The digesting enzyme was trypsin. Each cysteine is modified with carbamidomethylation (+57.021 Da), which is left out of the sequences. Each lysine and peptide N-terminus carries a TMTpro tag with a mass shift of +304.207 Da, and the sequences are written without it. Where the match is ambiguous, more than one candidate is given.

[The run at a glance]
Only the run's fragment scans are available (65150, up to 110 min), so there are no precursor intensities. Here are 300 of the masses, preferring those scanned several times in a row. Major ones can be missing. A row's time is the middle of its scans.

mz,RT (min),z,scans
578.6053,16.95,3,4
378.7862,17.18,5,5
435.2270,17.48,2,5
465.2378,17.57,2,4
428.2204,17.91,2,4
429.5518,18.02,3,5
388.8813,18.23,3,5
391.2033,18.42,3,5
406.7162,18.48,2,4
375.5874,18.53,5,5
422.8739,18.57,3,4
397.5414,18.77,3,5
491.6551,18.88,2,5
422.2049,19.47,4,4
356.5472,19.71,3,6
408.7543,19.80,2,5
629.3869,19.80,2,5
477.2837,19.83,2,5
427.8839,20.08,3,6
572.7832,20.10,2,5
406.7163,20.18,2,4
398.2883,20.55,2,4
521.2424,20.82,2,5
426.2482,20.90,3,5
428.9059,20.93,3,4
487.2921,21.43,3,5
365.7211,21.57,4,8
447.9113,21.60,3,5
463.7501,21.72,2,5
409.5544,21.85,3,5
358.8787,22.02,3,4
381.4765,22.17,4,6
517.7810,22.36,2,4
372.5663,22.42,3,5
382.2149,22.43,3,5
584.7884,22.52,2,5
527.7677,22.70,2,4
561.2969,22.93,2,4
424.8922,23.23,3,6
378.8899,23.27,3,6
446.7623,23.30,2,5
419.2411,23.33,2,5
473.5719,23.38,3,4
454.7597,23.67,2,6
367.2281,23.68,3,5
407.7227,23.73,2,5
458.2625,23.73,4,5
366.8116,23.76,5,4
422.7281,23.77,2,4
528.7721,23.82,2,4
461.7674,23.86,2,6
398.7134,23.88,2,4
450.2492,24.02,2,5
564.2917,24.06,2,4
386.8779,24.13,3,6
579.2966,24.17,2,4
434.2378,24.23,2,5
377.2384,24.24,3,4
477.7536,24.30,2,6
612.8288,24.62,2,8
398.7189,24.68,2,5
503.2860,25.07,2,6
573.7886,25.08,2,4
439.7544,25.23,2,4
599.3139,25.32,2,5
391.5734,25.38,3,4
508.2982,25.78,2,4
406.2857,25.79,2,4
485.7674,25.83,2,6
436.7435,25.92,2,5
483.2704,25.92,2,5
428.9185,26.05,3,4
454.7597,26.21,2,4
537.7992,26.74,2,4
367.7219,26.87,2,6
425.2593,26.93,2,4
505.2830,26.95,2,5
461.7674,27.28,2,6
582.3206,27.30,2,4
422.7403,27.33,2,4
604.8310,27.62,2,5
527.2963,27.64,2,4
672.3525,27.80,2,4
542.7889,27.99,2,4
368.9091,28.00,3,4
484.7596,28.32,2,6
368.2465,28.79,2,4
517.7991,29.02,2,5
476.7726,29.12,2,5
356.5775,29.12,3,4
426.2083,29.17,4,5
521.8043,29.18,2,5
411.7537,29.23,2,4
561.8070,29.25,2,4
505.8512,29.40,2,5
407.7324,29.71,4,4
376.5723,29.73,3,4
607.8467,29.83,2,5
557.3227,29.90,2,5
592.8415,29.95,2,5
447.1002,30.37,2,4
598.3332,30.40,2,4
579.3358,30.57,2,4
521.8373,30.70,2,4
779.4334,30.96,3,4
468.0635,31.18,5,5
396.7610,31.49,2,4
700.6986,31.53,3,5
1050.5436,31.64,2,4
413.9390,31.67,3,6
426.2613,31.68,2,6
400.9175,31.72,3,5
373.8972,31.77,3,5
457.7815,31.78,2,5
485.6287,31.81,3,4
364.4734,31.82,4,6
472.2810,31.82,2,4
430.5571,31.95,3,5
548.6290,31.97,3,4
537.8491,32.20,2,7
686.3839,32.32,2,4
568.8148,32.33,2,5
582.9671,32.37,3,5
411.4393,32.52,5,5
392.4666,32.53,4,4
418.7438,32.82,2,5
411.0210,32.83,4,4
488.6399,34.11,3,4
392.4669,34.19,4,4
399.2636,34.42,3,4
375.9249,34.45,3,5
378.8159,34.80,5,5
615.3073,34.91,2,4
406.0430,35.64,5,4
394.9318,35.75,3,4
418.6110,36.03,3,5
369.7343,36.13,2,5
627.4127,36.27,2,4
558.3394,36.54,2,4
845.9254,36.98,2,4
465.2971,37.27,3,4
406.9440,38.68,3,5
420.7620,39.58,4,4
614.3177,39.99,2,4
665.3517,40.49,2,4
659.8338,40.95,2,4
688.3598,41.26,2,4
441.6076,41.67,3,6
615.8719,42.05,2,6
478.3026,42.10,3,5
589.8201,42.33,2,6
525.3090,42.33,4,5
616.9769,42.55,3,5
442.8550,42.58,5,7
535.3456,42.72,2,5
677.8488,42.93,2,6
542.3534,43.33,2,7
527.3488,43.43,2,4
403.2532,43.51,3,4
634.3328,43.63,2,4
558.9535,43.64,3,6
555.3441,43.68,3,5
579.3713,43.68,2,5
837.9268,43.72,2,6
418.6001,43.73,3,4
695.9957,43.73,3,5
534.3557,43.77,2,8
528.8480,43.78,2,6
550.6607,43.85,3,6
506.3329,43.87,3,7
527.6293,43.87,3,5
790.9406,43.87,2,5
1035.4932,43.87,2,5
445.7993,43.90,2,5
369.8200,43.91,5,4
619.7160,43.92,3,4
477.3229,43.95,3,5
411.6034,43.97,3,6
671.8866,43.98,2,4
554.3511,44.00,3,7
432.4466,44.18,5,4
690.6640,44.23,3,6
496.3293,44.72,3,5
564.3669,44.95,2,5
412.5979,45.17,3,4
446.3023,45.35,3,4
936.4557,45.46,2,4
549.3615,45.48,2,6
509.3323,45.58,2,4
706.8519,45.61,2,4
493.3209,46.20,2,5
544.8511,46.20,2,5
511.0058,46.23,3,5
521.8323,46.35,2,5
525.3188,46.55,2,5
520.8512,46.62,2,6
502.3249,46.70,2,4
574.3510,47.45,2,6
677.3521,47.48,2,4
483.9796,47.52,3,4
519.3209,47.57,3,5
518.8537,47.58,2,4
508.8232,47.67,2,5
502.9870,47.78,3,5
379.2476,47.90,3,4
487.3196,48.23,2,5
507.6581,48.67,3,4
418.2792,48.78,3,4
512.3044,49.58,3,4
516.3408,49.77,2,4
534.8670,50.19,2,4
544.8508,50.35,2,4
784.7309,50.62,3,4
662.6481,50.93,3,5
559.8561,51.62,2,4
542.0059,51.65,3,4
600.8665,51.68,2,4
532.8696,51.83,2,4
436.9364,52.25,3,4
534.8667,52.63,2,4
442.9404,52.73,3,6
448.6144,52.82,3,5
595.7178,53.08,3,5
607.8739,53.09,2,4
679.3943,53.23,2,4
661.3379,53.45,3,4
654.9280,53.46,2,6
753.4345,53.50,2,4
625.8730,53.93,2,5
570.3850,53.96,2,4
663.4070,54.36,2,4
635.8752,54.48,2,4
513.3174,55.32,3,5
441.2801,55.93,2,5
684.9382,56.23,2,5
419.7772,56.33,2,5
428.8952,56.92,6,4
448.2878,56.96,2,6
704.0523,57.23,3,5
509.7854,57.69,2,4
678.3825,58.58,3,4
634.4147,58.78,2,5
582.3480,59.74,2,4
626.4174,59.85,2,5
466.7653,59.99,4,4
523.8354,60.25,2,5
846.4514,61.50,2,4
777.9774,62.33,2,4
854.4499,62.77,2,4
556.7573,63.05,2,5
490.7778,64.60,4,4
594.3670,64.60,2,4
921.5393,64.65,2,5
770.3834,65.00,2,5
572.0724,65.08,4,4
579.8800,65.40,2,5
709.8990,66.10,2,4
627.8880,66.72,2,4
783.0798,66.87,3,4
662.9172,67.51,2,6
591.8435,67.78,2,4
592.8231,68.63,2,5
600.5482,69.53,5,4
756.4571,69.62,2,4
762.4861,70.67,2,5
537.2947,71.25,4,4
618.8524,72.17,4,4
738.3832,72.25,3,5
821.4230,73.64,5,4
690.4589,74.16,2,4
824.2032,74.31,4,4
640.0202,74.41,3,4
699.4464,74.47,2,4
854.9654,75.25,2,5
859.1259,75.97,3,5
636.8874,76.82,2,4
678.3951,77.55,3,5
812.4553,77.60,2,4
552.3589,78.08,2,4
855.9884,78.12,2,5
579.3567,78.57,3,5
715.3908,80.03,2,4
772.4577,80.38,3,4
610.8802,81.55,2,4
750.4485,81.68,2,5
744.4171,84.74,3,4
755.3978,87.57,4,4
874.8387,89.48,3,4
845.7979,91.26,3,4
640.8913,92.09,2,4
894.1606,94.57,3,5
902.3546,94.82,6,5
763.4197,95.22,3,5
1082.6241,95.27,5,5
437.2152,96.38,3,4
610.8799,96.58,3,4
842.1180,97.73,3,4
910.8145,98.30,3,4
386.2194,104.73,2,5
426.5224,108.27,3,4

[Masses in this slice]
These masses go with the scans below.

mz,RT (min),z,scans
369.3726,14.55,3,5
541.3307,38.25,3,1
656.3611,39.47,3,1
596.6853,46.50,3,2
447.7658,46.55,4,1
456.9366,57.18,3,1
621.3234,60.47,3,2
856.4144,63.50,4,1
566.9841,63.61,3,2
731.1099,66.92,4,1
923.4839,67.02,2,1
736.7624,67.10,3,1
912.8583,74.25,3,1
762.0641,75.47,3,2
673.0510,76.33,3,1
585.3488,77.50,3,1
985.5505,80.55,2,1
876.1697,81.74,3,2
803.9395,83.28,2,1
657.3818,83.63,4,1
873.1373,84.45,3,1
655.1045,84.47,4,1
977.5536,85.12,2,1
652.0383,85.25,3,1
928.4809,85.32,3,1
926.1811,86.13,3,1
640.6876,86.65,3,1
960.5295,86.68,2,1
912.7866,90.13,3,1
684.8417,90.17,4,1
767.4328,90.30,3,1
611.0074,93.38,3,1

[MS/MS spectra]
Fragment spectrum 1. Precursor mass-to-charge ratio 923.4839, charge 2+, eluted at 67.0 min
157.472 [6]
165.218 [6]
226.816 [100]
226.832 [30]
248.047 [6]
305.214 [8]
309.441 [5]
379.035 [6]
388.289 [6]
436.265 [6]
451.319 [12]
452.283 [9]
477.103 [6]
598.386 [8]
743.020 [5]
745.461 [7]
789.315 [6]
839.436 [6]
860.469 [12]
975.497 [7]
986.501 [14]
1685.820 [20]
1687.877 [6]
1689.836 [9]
Match: FGPHQDMMFK (0.99)
Peak annotations: tag ion (305.214) | y1 (451.319) | b1 (452.283) | y2 (598.386) | y4 (860.469) | y5 (975.497) | b6 (986.501)

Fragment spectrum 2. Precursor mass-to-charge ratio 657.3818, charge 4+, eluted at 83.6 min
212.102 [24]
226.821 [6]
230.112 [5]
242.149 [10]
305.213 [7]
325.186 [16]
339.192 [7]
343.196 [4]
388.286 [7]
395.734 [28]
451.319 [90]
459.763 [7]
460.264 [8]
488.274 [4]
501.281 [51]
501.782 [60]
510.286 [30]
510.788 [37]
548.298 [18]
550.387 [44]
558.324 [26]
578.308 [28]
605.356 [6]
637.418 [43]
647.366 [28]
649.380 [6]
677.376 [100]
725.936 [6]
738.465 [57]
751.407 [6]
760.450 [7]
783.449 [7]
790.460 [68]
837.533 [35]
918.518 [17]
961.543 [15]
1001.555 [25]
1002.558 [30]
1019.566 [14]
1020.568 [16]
Match: AGDVITSLN(deam)GKPISSFAALR (0.90)
Peak annotations: tag ion (305.213) | b3 (548.298) | b4 (647.366) | y11(2+) (725.936) | y7 (751.407) | b5 (760.450) | y12(2+) (783.449) | y9 (961.543)

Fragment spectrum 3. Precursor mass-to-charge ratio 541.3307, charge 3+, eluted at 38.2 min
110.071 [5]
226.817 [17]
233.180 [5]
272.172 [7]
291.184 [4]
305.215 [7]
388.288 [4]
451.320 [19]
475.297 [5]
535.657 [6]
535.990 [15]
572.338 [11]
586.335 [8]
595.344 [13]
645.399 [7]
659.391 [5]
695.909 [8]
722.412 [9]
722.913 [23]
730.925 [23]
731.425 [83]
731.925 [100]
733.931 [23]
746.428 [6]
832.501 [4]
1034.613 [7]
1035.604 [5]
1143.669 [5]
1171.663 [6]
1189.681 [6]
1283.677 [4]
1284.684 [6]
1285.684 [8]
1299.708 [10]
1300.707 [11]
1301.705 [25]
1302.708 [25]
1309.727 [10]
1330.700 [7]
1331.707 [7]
Match: RFIQQGHK (0.90)
Peak annotations: imm. H (110.071) | tag ion (305.215) | y1 (451.320) | parent-NH3(3+) (535.657) | b7(2+) (586.335) | y3 (645.399) | b4-NH3 (832.501) | b6 (1034.613) | a7 (1143.669) | b7 (1171.663)

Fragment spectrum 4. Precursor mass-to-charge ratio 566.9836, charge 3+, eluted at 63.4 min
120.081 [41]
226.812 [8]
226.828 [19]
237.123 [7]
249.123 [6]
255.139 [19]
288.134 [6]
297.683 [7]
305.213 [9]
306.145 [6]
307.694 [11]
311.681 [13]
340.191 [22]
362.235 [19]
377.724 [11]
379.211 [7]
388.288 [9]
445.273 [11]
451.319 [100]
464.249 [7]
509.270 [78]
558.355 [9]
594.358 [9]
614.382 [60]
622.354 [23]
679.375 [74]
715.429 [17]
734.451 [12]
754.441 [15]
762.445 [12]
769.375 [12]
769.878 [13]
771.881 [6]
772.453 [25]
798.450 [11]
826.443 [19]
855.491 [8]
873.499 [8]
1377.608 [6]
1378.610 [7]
Match: GM(ox)LGFTGTYK (0.99)
Peak annotations: imm. F (120.081) | internal FT (249.123) | internal GFT-H2O (288.134) | tag ion (305.213) | internal GFT (306.145) | y2(2+) (307.694) | b1 (362.235) | y4-H2O(2+) (377.724) | b2-CH4SO (445.273) | y1 (451.319) | b2 (509.270) | b3-CH4SO (558.355) | a3 (594.358) | y2 (614.382) | b3 (622.354) | b4 (679.375) | y3 (715.429) | y4-H2O (754.441) | b5-CH4SO (762.445) | y4 (772.453) | a5 (798.450) | b5 (826.443) | y5-H2O (855.491) | y5 (873.499)

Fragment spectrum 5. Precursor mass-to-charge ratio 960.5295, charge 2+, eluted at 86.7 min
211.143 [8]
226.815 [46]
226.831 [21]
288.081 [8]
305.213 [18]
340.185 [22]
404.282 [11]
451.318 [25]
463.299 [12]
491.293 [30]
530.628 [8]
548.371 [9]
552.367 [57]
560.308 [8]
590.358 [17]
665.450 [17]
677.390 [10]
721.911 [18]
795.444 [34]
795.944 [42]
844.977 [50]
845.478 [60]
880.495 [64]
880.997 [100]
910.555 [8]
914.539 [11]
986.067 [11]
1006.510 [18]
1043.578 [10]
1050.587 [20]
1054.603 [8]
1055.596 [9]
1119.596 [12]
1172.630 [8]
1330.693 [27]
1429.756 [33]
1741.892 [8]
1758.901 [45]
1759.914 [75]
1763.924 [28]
Match: WVSAEEILQASNLR (0.99)
Peak annotations: tag ion (305.213) | a1 (463.299) | b1 (491.293) | y5 (560.308) | b2 (590.358) | b3 (677.390) | y8 (914.539) | b6 (1006.510) | y9 (1043.578) | b7 (1119.596) | y10 (1172.630) | y12 (1330.693) | y13 (1429.756)

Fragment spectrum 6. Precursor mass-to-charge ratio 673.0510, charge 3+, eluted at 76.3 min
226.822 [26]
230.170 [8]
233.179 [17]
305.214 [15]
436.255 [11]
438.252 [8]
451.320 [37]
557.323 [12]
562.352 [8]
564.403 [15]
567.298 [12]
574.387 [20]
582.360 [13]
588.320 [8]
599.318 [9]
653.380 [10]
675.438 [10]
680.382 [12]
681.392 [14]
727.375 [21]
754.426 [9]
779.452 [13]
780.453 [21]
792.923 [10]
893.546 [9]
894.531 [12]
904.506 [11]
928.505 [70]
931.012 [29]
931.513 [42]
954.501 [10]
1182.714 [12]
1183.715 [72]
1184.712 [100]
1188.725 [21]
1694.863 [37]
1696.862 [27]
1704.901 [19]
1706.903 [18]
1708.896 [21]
Match: GSLLNDRDLFMK (0.90)
Peak annotations: tag ion (305.214) | y1 (451.320) | y6(2+) (557.323) | b3 (562.352) | y2 (582.360) | b8(2+) (588.320) | b4 (675.438) | b6 (904.506)

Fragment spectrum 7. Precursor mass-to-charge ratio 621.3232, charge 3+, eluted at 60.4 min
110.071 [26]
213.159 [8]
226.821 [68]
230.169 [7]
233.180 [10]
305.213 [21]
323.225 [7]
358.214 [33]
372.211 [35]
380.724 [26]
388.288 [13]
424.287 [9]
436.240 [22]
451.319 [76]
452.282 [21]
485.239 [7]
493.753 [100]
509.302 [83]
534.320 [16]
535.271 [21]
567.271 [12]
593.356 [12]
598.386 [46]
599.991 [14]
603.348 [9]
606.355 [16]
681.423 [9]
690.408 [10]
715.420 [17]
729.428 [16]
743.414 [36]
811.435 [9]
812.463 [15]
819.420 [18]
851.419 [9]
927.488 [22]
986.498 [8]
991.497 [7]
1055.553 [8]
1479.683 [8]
Against scan 1, this peptide measures about 15.99 Da heavier. Shared peaks include scan 1's b1, b6, y1 and y2. Shifted by that mass: that scan's y5 to 991.497.
Match: FGPHQDM(ox)MFK (0.99)
Peak annotations: imm. H (110.071) | tag ion (305.213) | b4(2+) (372.211) | a1 (424.287) | b5(2+) (436.240) | y1 (451.319) | b1 (452.282) | b6-NH3(2+) (485.239) | b6(2+) (493.753) | b2 (509.302) | b7(2+) (567.271) | y2 (598.386) | parent-CH4SO(3+) (599.991) | b3 (606.355) | a4 (715.420) | y3 (729.428) | b4 (743.414) | y4-CH4SO (812.463) | y5-CH4SO (927.488) | b6 (986.498) | y5 (991.497) | y6-CH4SO (1055.553)

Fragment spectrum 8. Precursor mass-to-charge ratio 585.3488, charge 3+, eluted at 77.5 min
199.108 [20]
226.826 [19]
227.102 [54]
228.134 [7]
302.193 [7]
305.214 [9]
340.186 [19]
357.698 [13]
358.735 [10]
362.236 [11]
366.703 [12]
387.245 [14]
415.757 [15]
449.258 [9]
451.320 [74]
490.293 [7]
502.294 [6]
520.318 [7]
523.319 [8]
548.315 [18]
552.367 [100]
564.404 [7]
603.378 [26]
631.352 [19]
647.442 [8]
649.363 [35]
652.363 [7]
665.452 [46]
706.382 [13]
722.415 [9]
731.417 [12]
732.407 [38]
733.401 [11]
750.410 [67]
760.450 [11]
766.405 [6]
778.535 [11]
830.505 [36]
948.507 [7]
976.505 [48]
Match: GWTTPEILTK (0.99)
Peak annotations: internal TP (199.108) | internal PE (227.102) | tag ion (305.214) | internal PEI (340.186) | b1 (362.236) | y1 (451.320) | a2 (520.318) | b2 (548.315) | y2 (552.367) | b3-H2O (631.352) | y3-H2O (647.442) | b3 (649.363) | y3 (665.452) | a4 (722.415) | b4 (750.410) | y4 (778.535) | a6 (948.507) | b6 (976.505)

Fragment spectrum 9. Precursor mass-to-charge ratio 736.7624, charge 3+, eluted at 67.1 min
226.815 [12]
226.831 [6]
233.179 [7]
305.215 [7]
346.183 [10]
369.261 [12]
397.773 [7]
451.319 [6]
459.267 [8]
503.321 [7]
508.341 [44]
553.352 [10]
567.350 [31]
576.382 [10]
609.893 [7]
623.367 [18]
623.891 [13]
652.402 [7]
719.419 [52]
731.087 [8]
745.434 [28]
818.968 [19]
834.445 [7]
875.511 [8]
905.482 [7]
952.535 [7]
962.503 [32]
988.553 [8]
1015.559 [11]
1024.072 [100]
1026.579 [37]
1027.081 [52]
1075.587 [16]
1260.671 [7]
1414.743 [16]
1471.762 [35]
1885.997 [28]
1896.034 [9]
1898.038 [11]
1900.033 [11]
Match: KGPGGQIGADFIINGR (0.99)
Peak annotations: tag ion (305.215) | y3 (346.183) | b1(2+) (369.261) | b2(2+) (397.773) | y4 (459.267) | b5(2+) (503.321) | b6(2+) (567.350) | b7(2+) (623.891) | b8(2+) (652.402) | y6 (719.419) | parent-NH3(3+) (731.087) | b10(2+) (745.434) | b11(2+) (818.968) | y7 (834.445) | b12(2+) (875.511) | y8 (905.482) | y9 (962.503) | y10 (1075.587) | y12 (1260.671) | y14 (1414.743) | y15 (1471.762)

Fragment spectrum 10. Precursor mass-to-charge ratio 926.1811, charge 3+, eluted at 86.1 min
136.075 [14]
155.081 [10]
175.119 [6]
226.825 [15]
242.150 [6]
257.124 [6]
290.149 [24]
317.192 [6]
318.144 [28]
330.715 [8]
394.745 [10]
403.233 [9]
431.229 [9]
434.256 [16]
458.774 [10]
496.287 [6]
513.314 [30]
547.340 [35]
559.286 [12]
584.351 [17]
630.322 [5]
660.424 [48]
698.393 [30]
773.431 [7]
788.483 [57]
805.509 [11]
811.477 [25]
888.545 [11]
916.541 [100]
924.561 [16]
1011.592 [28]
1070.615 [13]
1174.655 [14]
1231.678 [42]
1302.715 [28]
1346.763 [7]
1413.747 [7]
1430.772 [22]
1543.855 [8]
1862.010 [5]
Match: ELLQQPGYIQAGYSLLNAPVAAR (0.99)
Peak annotations: imm. Y (136.075) | internal PG (155.081) | y1 (175.119) | internal LQ (242.150) | internal QQ (257.124) | y3 (317.192) | internal PGY (318.144) | internal PGYI (431.229) | b1 (434.256) | y5-NH3 (496.287) | y5 (513.314) | b2 (547.340) | internal PGYIQ (559.286) | y6 (584.351) | internal PGYIQA (630.322) | b3 (660.424) | y7 (698.393) | b4 (788.483) | y8 (811.477) | a5 (888.545) | b5 (916.541) | y9 (924.561) | y10 (1011.592) | b7 (1070.615) | y11 (1174.655) | y12 (1231.678) | y13 (1302.715) | b9 (1346.763) | y14-NH3 (1413.747) | y14 (1430.772) | y15 (1543.855)

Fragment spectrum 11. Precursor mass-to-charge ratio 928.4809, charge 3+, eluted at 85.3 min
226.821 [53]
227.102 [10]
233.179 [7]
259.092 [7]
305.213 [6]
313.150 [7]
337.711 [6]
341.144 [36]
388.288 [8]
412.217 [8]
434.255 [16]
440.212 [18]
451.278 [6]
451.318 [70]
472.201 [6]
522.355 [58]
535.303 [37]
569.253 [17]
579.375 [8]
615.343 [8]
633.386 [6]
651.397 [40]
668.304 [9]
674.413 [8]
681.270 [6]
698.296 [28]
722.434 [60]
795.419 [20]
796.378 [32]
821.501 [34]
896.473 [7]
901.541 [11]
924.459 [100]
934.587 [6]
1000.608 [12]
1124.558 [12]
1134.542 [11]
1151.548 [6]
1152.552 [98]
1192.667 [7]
Match: ETPYEPMPENVEEIVAQ(deam)AK (0.99)
Peak annotations: internal EP (227.102) | internal EE (259.092) | tag ion (305.213) | internal PEN (341.144) | b1 (434.255) | internal PENV (440.212) | y1 (451.318) | internal ENVE (472.201) | y2 (522.355) | b2 (535.303) | internal PENVE (569.253) | y3-H2O (633.386) | y3 (651.397) | internal PMPENV (668.304) | internal PENVEE (698.296) | y4 (722.434) | b4 (795.419) | y5 (821.501) | b5 (924.459) | y6 (934.587) | a7 (1124.558) | b7-H2O (1134.542) | b7 (1152.552) | y8 (1192.667)

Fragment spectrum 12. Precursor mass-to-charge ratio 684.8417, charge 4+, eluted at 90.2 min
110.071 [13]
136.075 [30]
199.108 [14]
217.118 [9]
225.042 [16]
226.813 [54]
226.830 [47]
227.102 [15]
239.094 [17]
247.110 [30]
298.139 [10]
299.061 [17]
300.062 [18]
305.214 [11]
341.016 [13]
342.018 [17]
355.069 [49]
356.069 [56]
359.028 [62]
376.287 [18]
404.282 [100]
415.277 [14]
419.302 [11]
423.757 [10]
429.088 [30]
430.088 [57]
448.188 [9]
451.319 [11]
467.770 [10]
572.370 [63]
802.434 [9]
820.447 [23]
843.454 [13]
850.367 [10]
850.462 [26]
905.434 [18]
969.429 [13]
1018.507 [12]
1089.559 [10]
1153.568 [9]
Match: VPAYDPEAVAEHAIGMMM(ox)TLNR (0.20); or VPAYDPEAVAEHAIGMM(ox)MTLNR (0.20); or VPAYDPEAVAEHAIGM(ox)MMTLNR (0.15); or anything else (0.45)
The doubt is over which residue is modified.
Peak annotations (best match): imm. H (110.071) | imm. Y (136.075) | internal PEA (298.139) | tag ion (305.214) | a1 (376.287) | b1 (404.282) | b3 (572.370) | b5 (850.462) | y8-CH4SO (905.434) | y8 (969.429) | y10-CH4SO (1089.559)

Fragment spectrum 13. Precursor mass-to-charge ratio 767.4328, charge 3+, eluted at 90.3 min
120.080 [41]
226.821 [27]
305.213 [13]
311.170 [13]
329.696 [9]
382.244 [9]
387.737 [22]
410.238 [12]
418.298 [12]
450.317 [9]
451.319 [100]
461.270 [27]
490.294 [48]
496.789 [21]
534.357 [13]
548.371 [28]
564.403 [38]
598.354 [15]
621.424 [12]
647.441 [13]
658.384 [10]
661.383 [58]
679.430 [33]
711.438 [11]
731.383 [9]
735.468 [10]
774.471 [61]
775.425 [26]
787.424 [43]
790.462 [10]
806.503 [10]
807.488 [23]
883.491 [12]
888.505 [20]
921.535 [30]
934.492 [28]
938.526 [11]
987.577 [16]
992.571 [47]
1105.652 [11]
Match: LQDIFALEQMQDLK (0.99)
Peak annotations: imm. F (120.080) | tag ion (305.213) | b1 (418.298) | y1 (451.319) | y2 (564.403) | b3 (661.383) | y3 (679.430) | b4 (774.471) | y4-NH3 (790.462) | y4 (807.488) | b5 (921.535) | y5 (938.526) | b6 (992.571) | b7 (1105.652)
Further peaks fit a co-eluting peptide: NAIGDIVSM(ox)FEANGLK [z=3] - b2 (490.294) | y3 (621.424) | y4 (735.468) | b5 (775.425) | y5 (806.503) | b6 (888.505) | b7 (987.577)

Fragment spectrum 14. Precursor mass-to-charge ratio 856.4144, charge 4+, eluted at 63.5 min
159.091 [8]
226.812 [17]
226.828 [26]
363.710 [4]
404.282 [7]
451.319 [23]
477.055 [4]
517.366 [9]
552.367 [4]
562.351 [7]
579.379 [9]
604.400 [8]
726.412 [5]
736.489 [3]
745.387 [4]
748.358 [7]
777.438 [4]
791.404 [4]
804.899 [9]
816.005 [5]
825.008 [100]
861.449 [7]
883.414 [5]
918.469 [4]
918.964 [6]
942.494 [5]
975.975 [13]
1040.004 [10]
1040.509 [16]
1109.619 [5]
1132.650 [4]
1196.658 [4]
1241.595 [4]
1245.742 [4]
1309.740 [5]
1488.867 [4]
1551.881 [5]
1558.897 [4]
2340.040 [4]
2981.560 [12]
Match: GQYDDVNRENLLNDQWSETDM(ox)QK (0.99)
Peak annotations: imm. W (159.091) | y3(2+) (363.710) | y1 (451.319) | y2-NH3 (562.351) | y2 (579.379) | y3 (726.412) | b10(2+) (748.358) | y4-CH4SO (777.438) | b11(2+) (804.899) | b12(2+) (861.449) | b5 (883.414) | b13(2+) (918.469) | b13(2+) iso1 (918.964) | y5 (942.494) | b14(2+) (975.975) | b15(2+) (1040.004) | b15(2+) iso1 (1040.509)

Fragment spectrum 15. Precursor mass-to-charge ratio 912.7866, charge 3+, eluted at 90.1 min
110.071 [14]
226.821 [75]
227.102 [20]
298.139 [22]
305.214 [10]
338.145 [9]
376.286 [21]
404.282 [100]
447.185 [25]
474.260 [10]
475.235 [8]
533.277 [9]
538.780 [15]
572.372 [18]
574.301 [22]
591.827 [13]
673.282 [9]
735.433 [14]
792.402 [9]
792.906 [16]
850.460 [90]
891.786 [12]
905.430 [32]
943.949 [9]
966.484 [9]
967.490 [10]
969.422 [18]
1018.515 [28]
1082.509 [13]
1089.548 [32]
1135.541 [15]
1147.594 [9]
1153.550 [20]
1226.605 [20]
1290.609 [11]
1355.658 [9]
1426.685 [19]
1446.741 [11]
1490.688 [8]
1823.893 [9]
Match: VPAYDPEAVAEHAIGMM(ox)MTLNR (0.35); or VPAYDPEAVAEHAIGMMM(ox)TLNR (0.35); or VPAYDPEAVAEHAIGM(ox)MMTLNR (0.20)
The doubt is over which residue is modified.
Peak annotations (best match): imm. H (110.071) | internal PE (227.102) | internal PEA (298.139) | tag ion (305.214) | internal AEH (338.145) | a1 (376.286) | b1 (404.282) | internal PAYD (447.185) | b3 (572.372) | internal PAYDPE (673.282) | b4 (735.433) | b12(2+) (792.402) | b12(2+) iso1 (792.906) | b5 (850.460) | y8-CH4SO (905.430) | y17(2+) (943.949) | y8 (969.422) | y9-CH4SO (1018.515) | y9 (1082.509) | y10-CH4SO (1089.548) | y10-H2O (1135.541) | b8 (1147.594) | y10 (1153.550) | y11-CH4SO (1226.605) | y11 (1290.609) | y12-CH4SO (1355.658) | y13-CH4SO (1426.685) | b11 (1446.741) | y13 (1490.688)

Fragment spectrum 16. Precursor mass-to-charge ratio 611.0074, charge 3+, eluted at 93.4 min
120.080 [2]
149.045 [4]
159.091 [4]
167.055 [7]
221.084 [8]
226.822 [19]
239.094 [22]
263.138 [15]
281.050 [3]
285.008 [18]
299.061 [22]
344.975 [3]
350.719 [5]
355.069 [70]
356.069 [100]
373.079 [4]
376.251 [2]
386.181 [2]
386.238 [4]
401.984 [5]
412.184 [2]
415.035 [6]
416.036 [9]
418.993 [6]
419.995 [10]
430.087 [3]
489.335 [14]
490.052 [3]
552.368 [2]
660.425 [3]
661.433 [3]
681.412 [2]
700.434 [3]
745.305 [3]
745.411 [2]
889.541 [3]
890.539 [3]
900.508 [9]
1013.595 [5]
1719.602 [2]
Match: ALPNAELWQAVAPF (0.90)
Peak annotations: imm. F (120.080) | imm. W (159.091) | y2 (263.138) | b1 (376.251) | b2 (489.335) | b4 (700.434) | b6 (900.508) | b7 (1013.595)

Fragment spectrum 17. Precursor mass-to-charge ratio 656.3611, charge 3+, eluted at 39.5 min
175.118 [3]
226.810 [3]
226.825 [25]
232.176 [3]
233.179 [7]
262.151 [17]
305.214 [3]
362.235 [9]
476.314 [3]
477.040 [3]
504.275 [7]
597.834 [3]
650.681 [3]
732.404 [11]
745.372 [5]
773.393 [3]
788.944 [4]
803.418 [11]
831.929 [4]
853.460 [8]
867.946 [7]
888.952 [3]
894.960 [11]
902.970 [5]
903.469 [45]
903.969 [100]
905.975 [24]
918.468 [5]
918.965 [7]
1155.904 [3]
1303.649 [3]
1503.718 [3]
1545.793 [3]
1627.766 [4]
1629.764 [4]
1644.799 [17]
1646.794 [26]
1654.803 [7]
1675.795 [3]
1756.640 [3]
Match: GPQGEEKEIESR (0.99)
Peak annotations: y1 (175.118) | y2 (262.151) | tag ion (305.214) | b1 (362.235) | y4 (504.275) | y7(2+) (597.834) | parent-NH3(3+) (650.681) | b8(2+) (732.404) | b9(2+) (788.944) | y11(2+) (803.418) | b10(2+) (853.460)

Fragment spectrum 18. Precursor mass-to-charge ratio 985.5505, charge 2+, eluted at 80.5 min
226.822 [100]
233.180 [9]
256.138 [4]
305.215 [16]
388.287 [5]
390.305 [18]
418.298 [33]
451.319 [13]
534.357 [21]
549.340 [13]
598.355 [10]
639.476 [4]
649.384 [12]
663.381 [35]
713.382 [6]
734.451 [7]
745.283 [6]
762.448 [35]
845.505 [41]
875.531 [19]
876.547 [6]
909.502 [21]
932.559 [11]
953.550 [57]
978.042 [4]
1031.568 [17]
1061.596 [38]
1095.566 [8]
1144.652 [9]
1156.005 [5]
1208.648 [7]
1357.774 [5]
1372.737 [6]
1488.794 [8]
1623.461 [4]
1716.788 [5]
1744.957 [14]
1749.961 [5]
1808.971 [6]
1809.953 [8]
Match: IMNVLGEPVDM(ox)K (0.99)
Peak annotations: tag ion (305.215) | a1 (390.305) | b1 (418.298) | y1 (451.319) | y2-CH4SO (534.357) | b2 (549.340) | y2 (598.355) | y3-CH4SO (649.384) | b3 (663.381) | y3 (713.382) | a4 (734.451) | b4 (762.448) | y5-CH4SO (845.505) | b5 (875.531) | y5 (909.502) | b6 (932.559) | parent-CH4SO(2+) (953.550) | y7-CH4SO (1031.568) | b7 (1061.596) | y7 (1095.566) | y8-CH4SO (1144.652) | y8 (1208.648) | b10 (1372.737) | y11-CH4SO (1488.794)

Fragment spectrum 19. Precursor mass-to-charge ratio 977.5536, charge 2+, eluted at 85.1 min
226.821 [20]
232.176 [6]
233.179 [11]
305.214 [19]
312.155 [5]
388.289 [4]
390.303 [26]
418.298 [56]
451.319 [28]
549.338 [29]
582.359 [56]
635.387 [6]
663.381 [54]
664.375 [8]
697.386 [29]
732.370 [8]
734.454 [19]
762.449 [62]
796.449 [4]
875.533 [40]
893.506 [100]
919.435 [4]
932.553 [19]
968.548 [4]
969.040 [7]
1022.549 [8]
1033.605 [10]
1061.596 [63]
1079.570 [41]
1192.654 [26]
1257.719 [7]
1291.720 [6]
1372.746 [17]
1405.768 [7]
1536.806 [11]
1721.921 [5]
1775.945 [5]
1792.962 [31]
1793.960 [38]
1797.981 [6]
Against scan 18, this peptide measures about 15.99 Da lighter. The peaks in common include that scan's b2, b3, b4, b5, b6, b7, b10 and y1. Shifted by that mass: that scan's y2 to 582.359, y3 to 697.386, y5 to 893.506, y7 to 1079.570, y8 to 1192.654.
Match: IMNVLGEPVDMK (0.99)
Peak annotations: tag ion (305.214) | internal PVD (312.155) | a1 (390.303) | b1 (418.298) | y1 (451.319) | b2 (549.338) | y2 (582.359) | a3 (635.387) | b3 (663.381) | y3 (697.386) | a4 (734.454) | b4 (762.449) | y4 (796.449) | b5 (875.533) | y5 (893.506) | b6 (932.553) | parent-H2O(2+) (968.548) | parent-NH3(2+) (969.040) | y6 (1022.549) | a7 (1033.605) | b7 (1061.596) | y7 (1079.570) | y8 (1192.654) | b9 (1257.719) | y9 (1291.720) | b10 (1372.746) | y10 (1405.768) | y11 (1536.806)

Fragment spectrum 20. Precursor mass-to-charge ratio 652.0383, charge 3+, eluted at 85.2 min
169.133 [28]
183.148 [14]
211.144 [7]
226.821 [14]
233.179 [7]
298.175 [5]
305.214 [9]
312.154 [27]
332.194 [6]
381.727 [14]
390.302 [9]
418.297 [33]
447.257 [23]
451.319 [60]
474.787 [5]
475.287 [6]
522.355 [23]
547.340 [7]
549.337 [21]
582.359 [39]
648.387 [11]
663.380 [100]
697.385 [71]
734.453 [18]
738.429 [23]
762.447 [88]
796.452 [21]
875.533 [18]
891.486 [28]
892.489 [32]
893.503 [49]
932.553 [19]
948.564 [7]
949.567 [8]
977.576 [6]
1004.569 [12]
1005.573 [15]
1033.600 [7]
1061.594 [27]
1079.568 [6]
The same neutral mass as scan 19, in a different charge state and at about the same time. Recurring here: that scan's b6, b7, y1, y2, y3, y4, y5 and y7.
Match: IMNVLGEPVDMK (0.99)
Peak annotations: tag ion (305.214) | internal PVD (312.154) | a1 (390.302) | b1 (418.297) | y5(2+) (447.257) | y1 (451.319) | b2 (549.337) | y2 (582.359) | b3 (663.380) | y3 (697.385) | a4 (734.453) | b4 (762.447) | y4 (796.452) | b5 (875.533) | y5 (893.503) | b6 (932.553) | a7 (1033.600) | b7 (1061.594) | y7 (1079.568)

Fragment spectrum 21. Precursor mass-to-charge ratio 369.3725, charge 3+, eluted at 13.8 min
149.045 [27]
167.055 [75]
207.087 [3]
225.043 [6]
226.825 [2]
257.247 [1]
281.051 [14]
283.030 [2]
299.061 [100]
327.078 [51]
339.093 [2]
Match: unidentified

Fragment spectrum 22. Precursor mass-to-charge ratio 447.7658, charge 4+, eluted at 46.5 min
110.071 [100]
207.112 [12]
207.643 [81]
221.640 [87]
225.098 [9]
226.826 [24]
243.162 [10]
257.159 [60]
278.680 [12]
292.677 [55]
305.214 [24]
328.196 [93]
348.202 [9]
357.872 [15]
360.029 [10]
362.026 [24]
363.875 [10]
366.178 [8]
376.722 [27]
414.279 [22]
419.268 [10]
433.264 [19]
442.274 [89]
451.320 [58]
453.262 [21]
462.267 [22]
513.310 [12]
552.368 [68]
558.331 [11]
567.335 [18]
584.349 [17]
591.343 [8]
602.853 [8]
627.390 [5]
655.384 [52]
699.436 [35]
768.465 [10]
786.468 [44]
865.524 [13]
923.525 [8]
Match: HAAAPLHSFTK (0.99)
Peak annotations: imm. H (110.071) | b1(2+) (221.640) | internal HS (225.098) | b2(2+) (257.159) | b3(2+) (292.677) | tag ion (305.214) | b4(2+) (328.196) | internal PLH (348.202) | b8(3+) (363.875) | b5(2+) (376.722) | a1 (414.279) | b6(2+) (433.264) | b1 (442.274) | y1 (451.320) | y5-H2O(2+) (453.262) | y5(2+) (462.267) | b2 (513.310) | y2 (552.368) | y7-H2O(2+) (558.331) | y7(2+) (567.335) | b3 (584.349) | y8(2+) (602.853) | a4 (627.390) | b4 (655.384) | y3 (699.436) | y4 (786.468) | b6 (865.524) | y5 (923.525)

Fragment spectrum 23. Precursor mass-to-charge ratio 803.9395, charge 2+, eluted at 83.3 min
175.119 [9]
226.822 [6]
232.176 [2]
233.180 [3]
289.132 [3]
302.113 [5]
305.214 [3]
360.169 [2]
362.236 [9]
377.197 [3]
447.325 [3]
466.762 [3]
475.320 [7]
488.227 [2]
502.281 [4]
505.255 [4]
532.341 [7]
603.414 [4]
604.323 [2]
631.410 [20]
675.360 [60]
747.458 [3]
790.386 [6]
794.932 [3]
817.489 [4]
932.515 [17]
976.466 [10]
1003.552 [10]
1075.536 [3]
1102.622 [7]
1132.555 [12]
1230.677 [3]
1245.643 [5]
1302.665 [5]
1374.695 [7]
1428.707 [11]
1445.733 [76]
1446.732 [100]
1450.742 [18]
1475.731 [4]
Match: GLGVWDAVQAMR (0.99)
Peak annotations: y1 (175.119) | y2-NH3 (289.132) | internal WD (302.113) | tag ion (305.214) | y3-NH3 (360.169) | b1 (362.236) | y3 (377.197) | a2 (447.325) | b2 (475.320) | y4-NH3 (488.227) | y4 (505.255) | b3 (532.341) | a4 (603.414) | y5 (604.323) | b4 (631.410) | y6 (675.360) | y7 (790.386) | parent-H2O(2+) (794.932) | b5 (817.489) | b6 (932.515) | y8 (976.466) | b7 (1003.552) | y9 (1075.536) | b8 (1102.622) | y10 (1132.555) | b9 (1230.677) | y11 (1245.643)

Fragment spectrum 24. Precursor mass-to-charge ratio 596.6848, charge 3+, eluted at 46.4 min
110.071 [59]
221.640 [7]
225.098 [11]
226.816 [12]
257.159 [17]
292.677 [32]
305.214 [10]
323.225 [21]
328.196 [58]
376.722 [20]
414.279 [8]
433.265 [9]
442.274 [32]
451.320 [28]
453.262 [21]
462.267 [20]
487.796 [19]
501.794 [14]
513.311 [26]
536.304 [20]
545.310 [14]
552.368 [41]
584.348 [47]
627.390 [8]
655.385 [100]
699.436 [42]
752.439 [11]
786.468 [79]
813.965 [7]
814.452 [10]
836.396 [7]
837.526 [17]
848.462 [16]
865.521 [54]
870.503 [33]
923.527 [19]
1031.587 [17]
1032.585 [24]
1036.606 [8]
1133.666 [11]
The same neutral mass as scan 22, in a different charge state and at about the same time. The peaks in common include scan 22's b6, b6(2+), y1, y2, y3, y4, y5 and y5(2+).
Match: HAAAPLHSFTK (0.99)
Peak annotations: imm. H (110.071) | b1(2+) (221.640) | internal HS (225.098) | b2(2+) (257.159) | b3(2+) (292.677) | tag ion (305.214) | b4(2+) (328.196) | b5(2+) (376.722) | a1 (414.279) | b6(2+) (433.265) | b1 (442.274) | y1 (451.320) | y5-H2O(2+) (453.262) | y5(2+) (462.267) | b7(2+) (501.794) | b2 (513.311) | b8-H2O(2+) (536.304) | b8(2+) (545.310) | y2 (552.368) | b3 (584.348) | a4 (627.390) | b4 (655.385) | y3 (699.436) | b5 (752.439) | y4 (786.468) | a6 (837.526) | b6 (865.521) | y5 (923.527) | y6 (1036.606) | y7 (1133.666)

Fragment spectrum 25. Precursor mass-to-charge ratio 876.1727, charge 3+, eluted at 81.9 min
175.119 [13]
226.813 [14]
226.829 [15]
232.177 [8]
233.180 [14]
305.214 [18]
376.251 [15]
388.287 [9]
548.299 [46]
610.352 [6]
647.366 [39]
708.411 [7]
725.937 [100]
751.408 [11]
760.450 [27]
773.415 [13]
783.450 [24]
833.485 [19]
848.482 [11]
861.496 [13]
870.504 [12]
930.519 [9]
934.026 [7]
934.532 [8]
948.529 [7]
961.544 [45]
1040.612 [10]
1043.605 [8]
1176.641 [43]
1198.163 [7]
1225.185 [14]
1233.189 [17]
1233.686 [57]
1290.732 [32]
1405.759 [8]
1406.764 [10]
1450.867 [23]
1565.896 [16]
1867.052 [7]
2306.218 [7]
Same neutral mass as scan 2, in a different charge state, but 2 min earlier. The peaks in common include scan 2's b3, b4, b5, y7, y9, y11(2+) and y12(2+).
Match: AGDVITSLN(deam)GKPISSFAALR (0.99)
Peak annotations: y1 (175.119) | tag ion (305.214) | b1 (376.251) | b3 (548.299) | b4 (647.366) | y11(2+) (725.937) | y7 (751.408) | b5 (760.450) | y12(2+) (783.450) | b11(2+) (833.485) | b6 (861.496) | parent-NH3(3+) (870.504) | b7-H2O (930.519) | y15(2+) (934.026) | y15(2+) iso1 (934.532) | b7 (948.529) | y9 (961.544) | b8-H2O (1043.605) | b9 (1176.641) | y11 (1450.867) | y12 (1565.896) | y15 (1867.052)

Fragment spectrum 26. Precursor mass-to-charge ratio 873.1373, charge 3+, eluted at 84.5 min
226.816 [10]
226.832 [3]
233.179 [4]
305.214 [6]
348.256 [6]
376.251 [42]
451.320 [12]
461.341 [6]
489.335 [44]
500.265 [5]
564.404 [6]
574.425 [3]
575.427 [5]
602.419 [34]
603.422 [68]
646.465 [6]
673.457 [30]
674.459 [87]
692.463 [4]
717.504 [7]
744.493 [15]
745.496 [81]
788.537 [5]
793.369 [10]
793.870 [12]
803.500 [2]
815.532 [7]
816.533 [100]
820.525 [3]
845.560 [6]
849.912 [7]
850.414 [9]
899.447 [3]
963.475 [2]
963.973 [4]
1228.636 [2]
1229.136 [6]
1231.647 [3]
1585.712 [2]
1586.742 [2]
Match: YYRPDMYYELVQQIK (0.90)
Peak annotations: tag ion (305.214) | y1 (451.320) | b5(2+) (500.265) | y2 (564.404) | y3 (692.463) | b9(2+) (793.369) | b9(2+) iso1 (793.870) | y4-NH3 (803.500) | y4 (820.525) | b10(2+) (849.912) | b10(2+) iso1 (850.414) | b11(2+) (899.447) | b12(2+) (963.475) | b12(2+) iso1 (963.973)

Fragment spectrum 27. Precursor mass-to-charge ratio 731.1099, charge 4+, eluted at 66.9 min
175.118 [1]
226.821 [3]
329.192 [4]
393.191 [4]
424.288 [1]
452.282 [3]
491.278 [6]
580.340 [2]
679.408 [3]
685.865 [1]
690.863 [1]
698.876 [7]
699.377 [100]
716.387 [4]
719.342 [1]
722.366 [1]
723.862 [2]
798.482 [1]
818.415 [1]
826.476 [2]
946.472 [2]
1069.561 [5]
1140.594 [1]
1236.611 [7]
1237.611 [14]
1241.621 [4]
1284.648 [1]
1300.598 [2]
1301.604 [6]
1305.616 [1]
Match: GEPQINFDDIELDDTDDRRPTR (0.60); or anything else (0.40)
Peak annotations: y1 (175.118) | b2 (491.278) | b4-NH3 (699.377) | b4 (716.387)
Further peaks fit a co-eluting peptide: FQVFGADAM(ox)R [z=2] - y3 (393.191) | b2 (580.340) | b3 (679.408) | b4 (826.476) | b7 (1069.561) | b8 (1140.594)

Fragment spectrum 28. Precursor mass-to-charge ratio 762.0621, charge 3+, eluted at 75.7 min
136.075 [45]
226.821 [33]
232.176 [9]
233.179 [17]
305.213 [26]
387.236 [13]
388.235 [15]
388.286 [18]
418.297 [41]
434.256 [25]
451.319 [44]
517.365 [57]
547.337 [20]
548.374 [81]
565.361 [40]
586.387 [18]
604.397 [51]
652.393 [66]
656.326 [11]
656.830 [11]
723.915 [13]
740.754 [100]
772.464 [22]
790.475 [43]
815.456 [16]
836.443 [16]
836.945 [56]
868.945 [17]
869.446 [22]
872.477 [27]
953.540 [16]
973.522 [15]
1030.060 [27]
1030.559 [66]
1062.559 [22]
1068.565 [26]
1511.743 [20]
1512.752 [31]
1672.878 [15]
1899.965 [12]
Match: LVSWYDNETGYSNK (0.99)
Peak annotations: imm. Y (136.075) | tag ion (305.213) | b1 (418.297) | y1 (451.319) | b2 (517.365) | y2 (565.361) | b3-H2O (586.387) | b3 (604.397) | y3 (652.393) | b4-H2O (772.464) | b4 (790.475) | y4 (815.456) | y5 (872.477) | b5 (953.540) | y6 (973.522) | b6 (1068.565)

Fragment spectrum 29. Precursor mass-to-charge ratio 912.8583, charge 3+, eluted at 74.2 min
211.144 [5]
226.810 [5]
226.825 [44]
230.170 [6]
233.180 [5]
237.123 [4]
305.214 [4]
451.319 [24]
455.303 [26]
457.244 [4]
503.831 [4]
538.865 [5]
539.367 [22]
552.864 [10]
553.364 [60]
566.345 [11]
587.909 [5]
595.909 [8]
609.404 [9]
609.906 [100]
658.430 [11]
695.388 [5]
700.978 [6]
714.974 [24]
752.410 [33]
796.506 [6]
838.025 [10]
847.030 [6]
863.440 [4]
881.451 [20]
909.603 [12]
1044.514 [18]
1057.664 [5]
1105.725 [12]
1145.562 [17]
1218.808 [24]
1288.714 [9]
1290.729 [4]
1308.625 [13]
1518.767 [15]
Match: TKAPVLPIYTYEGEDK (0.99)
Peak annotations: internal LP (211.144) | tag ion (305.214) | y1 (451.319) | b3(2+) (455.303) | b4(2+) (503.831) | b5(2+) (553.364) | y2 (566.345) | b6(2+) (609.906) | b7(2+) (658.430) | y3 (695.388) | b8(2+) (714.974) | y4 (752.410) | b9(2+) (796.506) | b10-H2O(2+) (838.025) | b10(2+) (847.030) | y5-H2O (863.440) | y5 (881.451) | b3 (909.603) | y6 (1044.514) | b5 (1105.725) | y7 (1145.562) | b6 (1218.808) | y8 (1308.625) | y10 (1518.767)

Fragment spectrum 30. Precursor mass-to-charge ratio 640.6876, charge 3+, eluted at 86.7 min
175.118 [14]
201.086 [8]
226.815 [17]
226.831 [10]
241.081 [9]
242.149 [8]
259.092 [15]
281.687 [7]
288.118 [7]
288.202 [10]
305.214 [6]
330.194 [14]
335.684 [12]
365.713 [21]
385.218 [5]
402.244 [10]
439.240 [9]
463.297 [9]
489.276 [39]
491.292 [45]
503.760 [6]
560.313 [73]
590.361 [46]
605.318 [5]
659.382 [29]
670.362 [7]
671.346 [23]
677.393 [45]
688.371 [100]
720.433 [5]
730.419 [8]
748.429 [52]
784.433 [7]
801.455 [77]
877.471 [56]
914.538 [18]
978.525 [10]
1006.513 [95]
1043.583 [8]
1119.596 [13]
The same neutral mass as scan 5, in a different charge state and at about the same time. Recurring here: scan 5's b1, b2, b3, b6, b7, y5, y8 and y9.
Match: WVSAEEILQASNLR (0.99)
Peak annotations: y1 (175.118) | internal AE (201.086) | internal EE-H2O (241.081) | internal LQ (242.149) | internal EE (259.092) | internal SAE (288.118) | y2 (288.202) | tag ion (305.214) | y6-H2O(2+) (335.684) | y3-NH3 (385.218) | y3 (402.244) | a1 (463.297) | y4 (489.276) | b1 (491.292) | y5 (560.313) | b2 (590.361) | b3-H2O (659.382) | y6-H2O (670.362) | y6-NH3 (671.346) | b3 (677.393) | y6 (688.371) | a4 (720.433) | b4-H2O (730.419) | b4 (748.429) | y7-NH3 (784.433) | y7 (801.455) | b5 (877.471) | y8 (914.538) | b6 (1006.513) | y9 (1043.583) | b7 (1119.596)

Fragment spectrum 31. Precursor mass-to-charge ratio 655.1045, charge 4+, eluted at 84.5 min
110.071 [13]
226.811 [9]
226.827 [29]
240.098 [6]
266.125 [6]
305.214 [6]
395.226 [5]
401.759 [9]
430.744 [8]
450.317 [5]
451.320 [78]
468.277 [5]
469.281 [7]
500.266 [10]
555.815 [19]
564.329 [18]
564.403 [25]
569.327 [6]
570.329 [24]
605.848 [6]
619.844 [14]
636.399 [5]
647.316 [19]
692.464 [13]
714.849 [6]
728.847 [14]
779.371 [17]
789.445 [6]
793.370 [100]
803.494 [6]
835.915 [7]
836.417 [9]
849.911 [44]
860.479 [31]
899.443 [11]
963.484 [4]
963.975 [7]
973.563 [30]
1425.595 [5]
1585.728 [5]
Same neutral mass as scan 26, in a different charge state and at about the same time. The peaks in common include that scan's b5(2+), b9(2+), b10(2+), b11(2+), y1, y2 and y3.
Match: YYRPDMYYELVQQIK (0.99)
Peak annotations: tag ion (305.214) | y1 (451.320) | b1 (468.277) | b5(2+) (500.266) | y2 (564.403) | b7(2+) (647.316) | y3 (692.464) | b8(2+) (728.847) | b9(2+) (793.370) | y4-NH3 (803.494) | b10(2+) (849.911) | b11(2+) (899.443) | b9 (1585.728)

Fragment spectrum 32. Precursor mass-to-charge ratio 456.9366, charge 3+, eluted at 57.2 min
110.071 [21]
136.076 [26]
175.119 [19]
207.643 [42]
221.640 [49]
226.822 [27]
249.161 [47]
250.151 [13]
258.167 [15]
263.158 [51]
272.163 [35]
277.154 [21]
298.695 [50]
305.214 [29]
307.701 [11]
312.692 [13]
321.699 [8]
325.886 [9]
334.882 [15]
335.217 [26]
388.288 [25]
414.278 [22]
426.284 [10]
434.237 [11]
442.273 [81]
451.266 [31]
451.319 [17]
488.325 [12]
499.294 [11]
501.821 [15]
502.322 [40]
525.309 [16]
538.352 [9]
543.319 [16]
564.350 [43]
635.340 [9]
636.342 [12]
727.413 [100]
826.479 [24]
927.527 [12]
Match: HTVYLYIR (0.99)
Peak annotations: imm. H (110.071) | imm. Y (136.076) | y1 (175.119) | b1(2+) (221.640) | internal YL-CO (249.161) | b2-H2O(2+) (263.158) | b2(2+) (272.163) | internal YL (277.154) | tag ion (305.214) | b3-H2O(2+) (312.692) | b3(2+) (321.699) | a1 (414.278) | y3-NH3 (434.237) | b1 (442.273) | y3 (451.266) | b2-H2O (525.309) | b2 (543.319) | y4 (564.350) | y5 (727.413) | y6 (826.479) | y7 (927.527)

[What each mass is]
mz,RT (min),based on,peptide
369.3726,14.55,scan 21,unassigned
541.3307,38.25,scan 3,RFIQQGHK
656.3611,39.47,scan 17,GPQGEEKEIESR
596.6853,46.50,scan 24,HAAAPLHSFTK
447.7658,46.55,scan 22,HAAAPLHSFTK
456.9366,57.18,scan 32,HTVYLYIR
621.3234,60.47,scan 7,FGPHQDM(ox)MFK
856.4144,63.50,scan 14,GQYDDVNRENLLNDQWSETDM(ox)QK
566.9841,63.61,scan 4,GM(ox)LGFTGTYK
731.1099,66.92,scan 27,GEPQINFDDIELDDTDDRRPTR (uncertain)
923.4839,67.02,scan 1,FGPHQDMMFK
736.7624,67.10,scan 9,KGPGGQIGADFIINGR
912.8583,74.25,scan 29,TKAPVLPIYTYEGEDK
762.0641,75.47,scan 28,LVSWYDNETGYSNK
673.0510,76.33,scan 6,GSLLNDRDLFMK
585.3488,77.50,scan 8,GWTTPEILTK
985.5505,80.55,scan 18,IMNVLGEPVDM(ox)K
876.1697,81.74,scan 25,AGDVITSLN(deam)GKPISSFAALR
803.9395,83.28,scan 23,GLGVWDAVQAMR
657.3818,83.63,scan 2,AGDVITSLN(deam)GKPISSFAALR
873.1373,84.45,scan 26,YYRPDMYYELVQQIK
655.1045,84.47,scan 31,YYRPDMYYELVQQIK
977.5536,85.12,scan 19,IMNVLGEPVDMK
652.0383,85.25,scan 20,IMNVLGEPVDMK
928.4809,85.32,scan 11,ETPYEPMPENVEEIVAQ(deam)AK
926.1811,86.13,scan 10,ELLQQPGYIQAGYSLLNAPVAAR
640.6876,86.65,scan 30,WVSAEEILQASNLR
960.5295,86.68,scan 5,WVSAEEILQASNLR
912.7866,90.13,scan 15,VPAYDPEAVAEHAIGMM(ox)MTLNR (site uncertain)
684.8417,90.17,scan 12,VPAYDPEAVAEHAIGMMM(ox)TLNR (only a guess)
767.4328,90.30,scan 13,LQDIFALEQMQDLK
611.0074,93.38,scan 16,ALPNAELWQAVAPF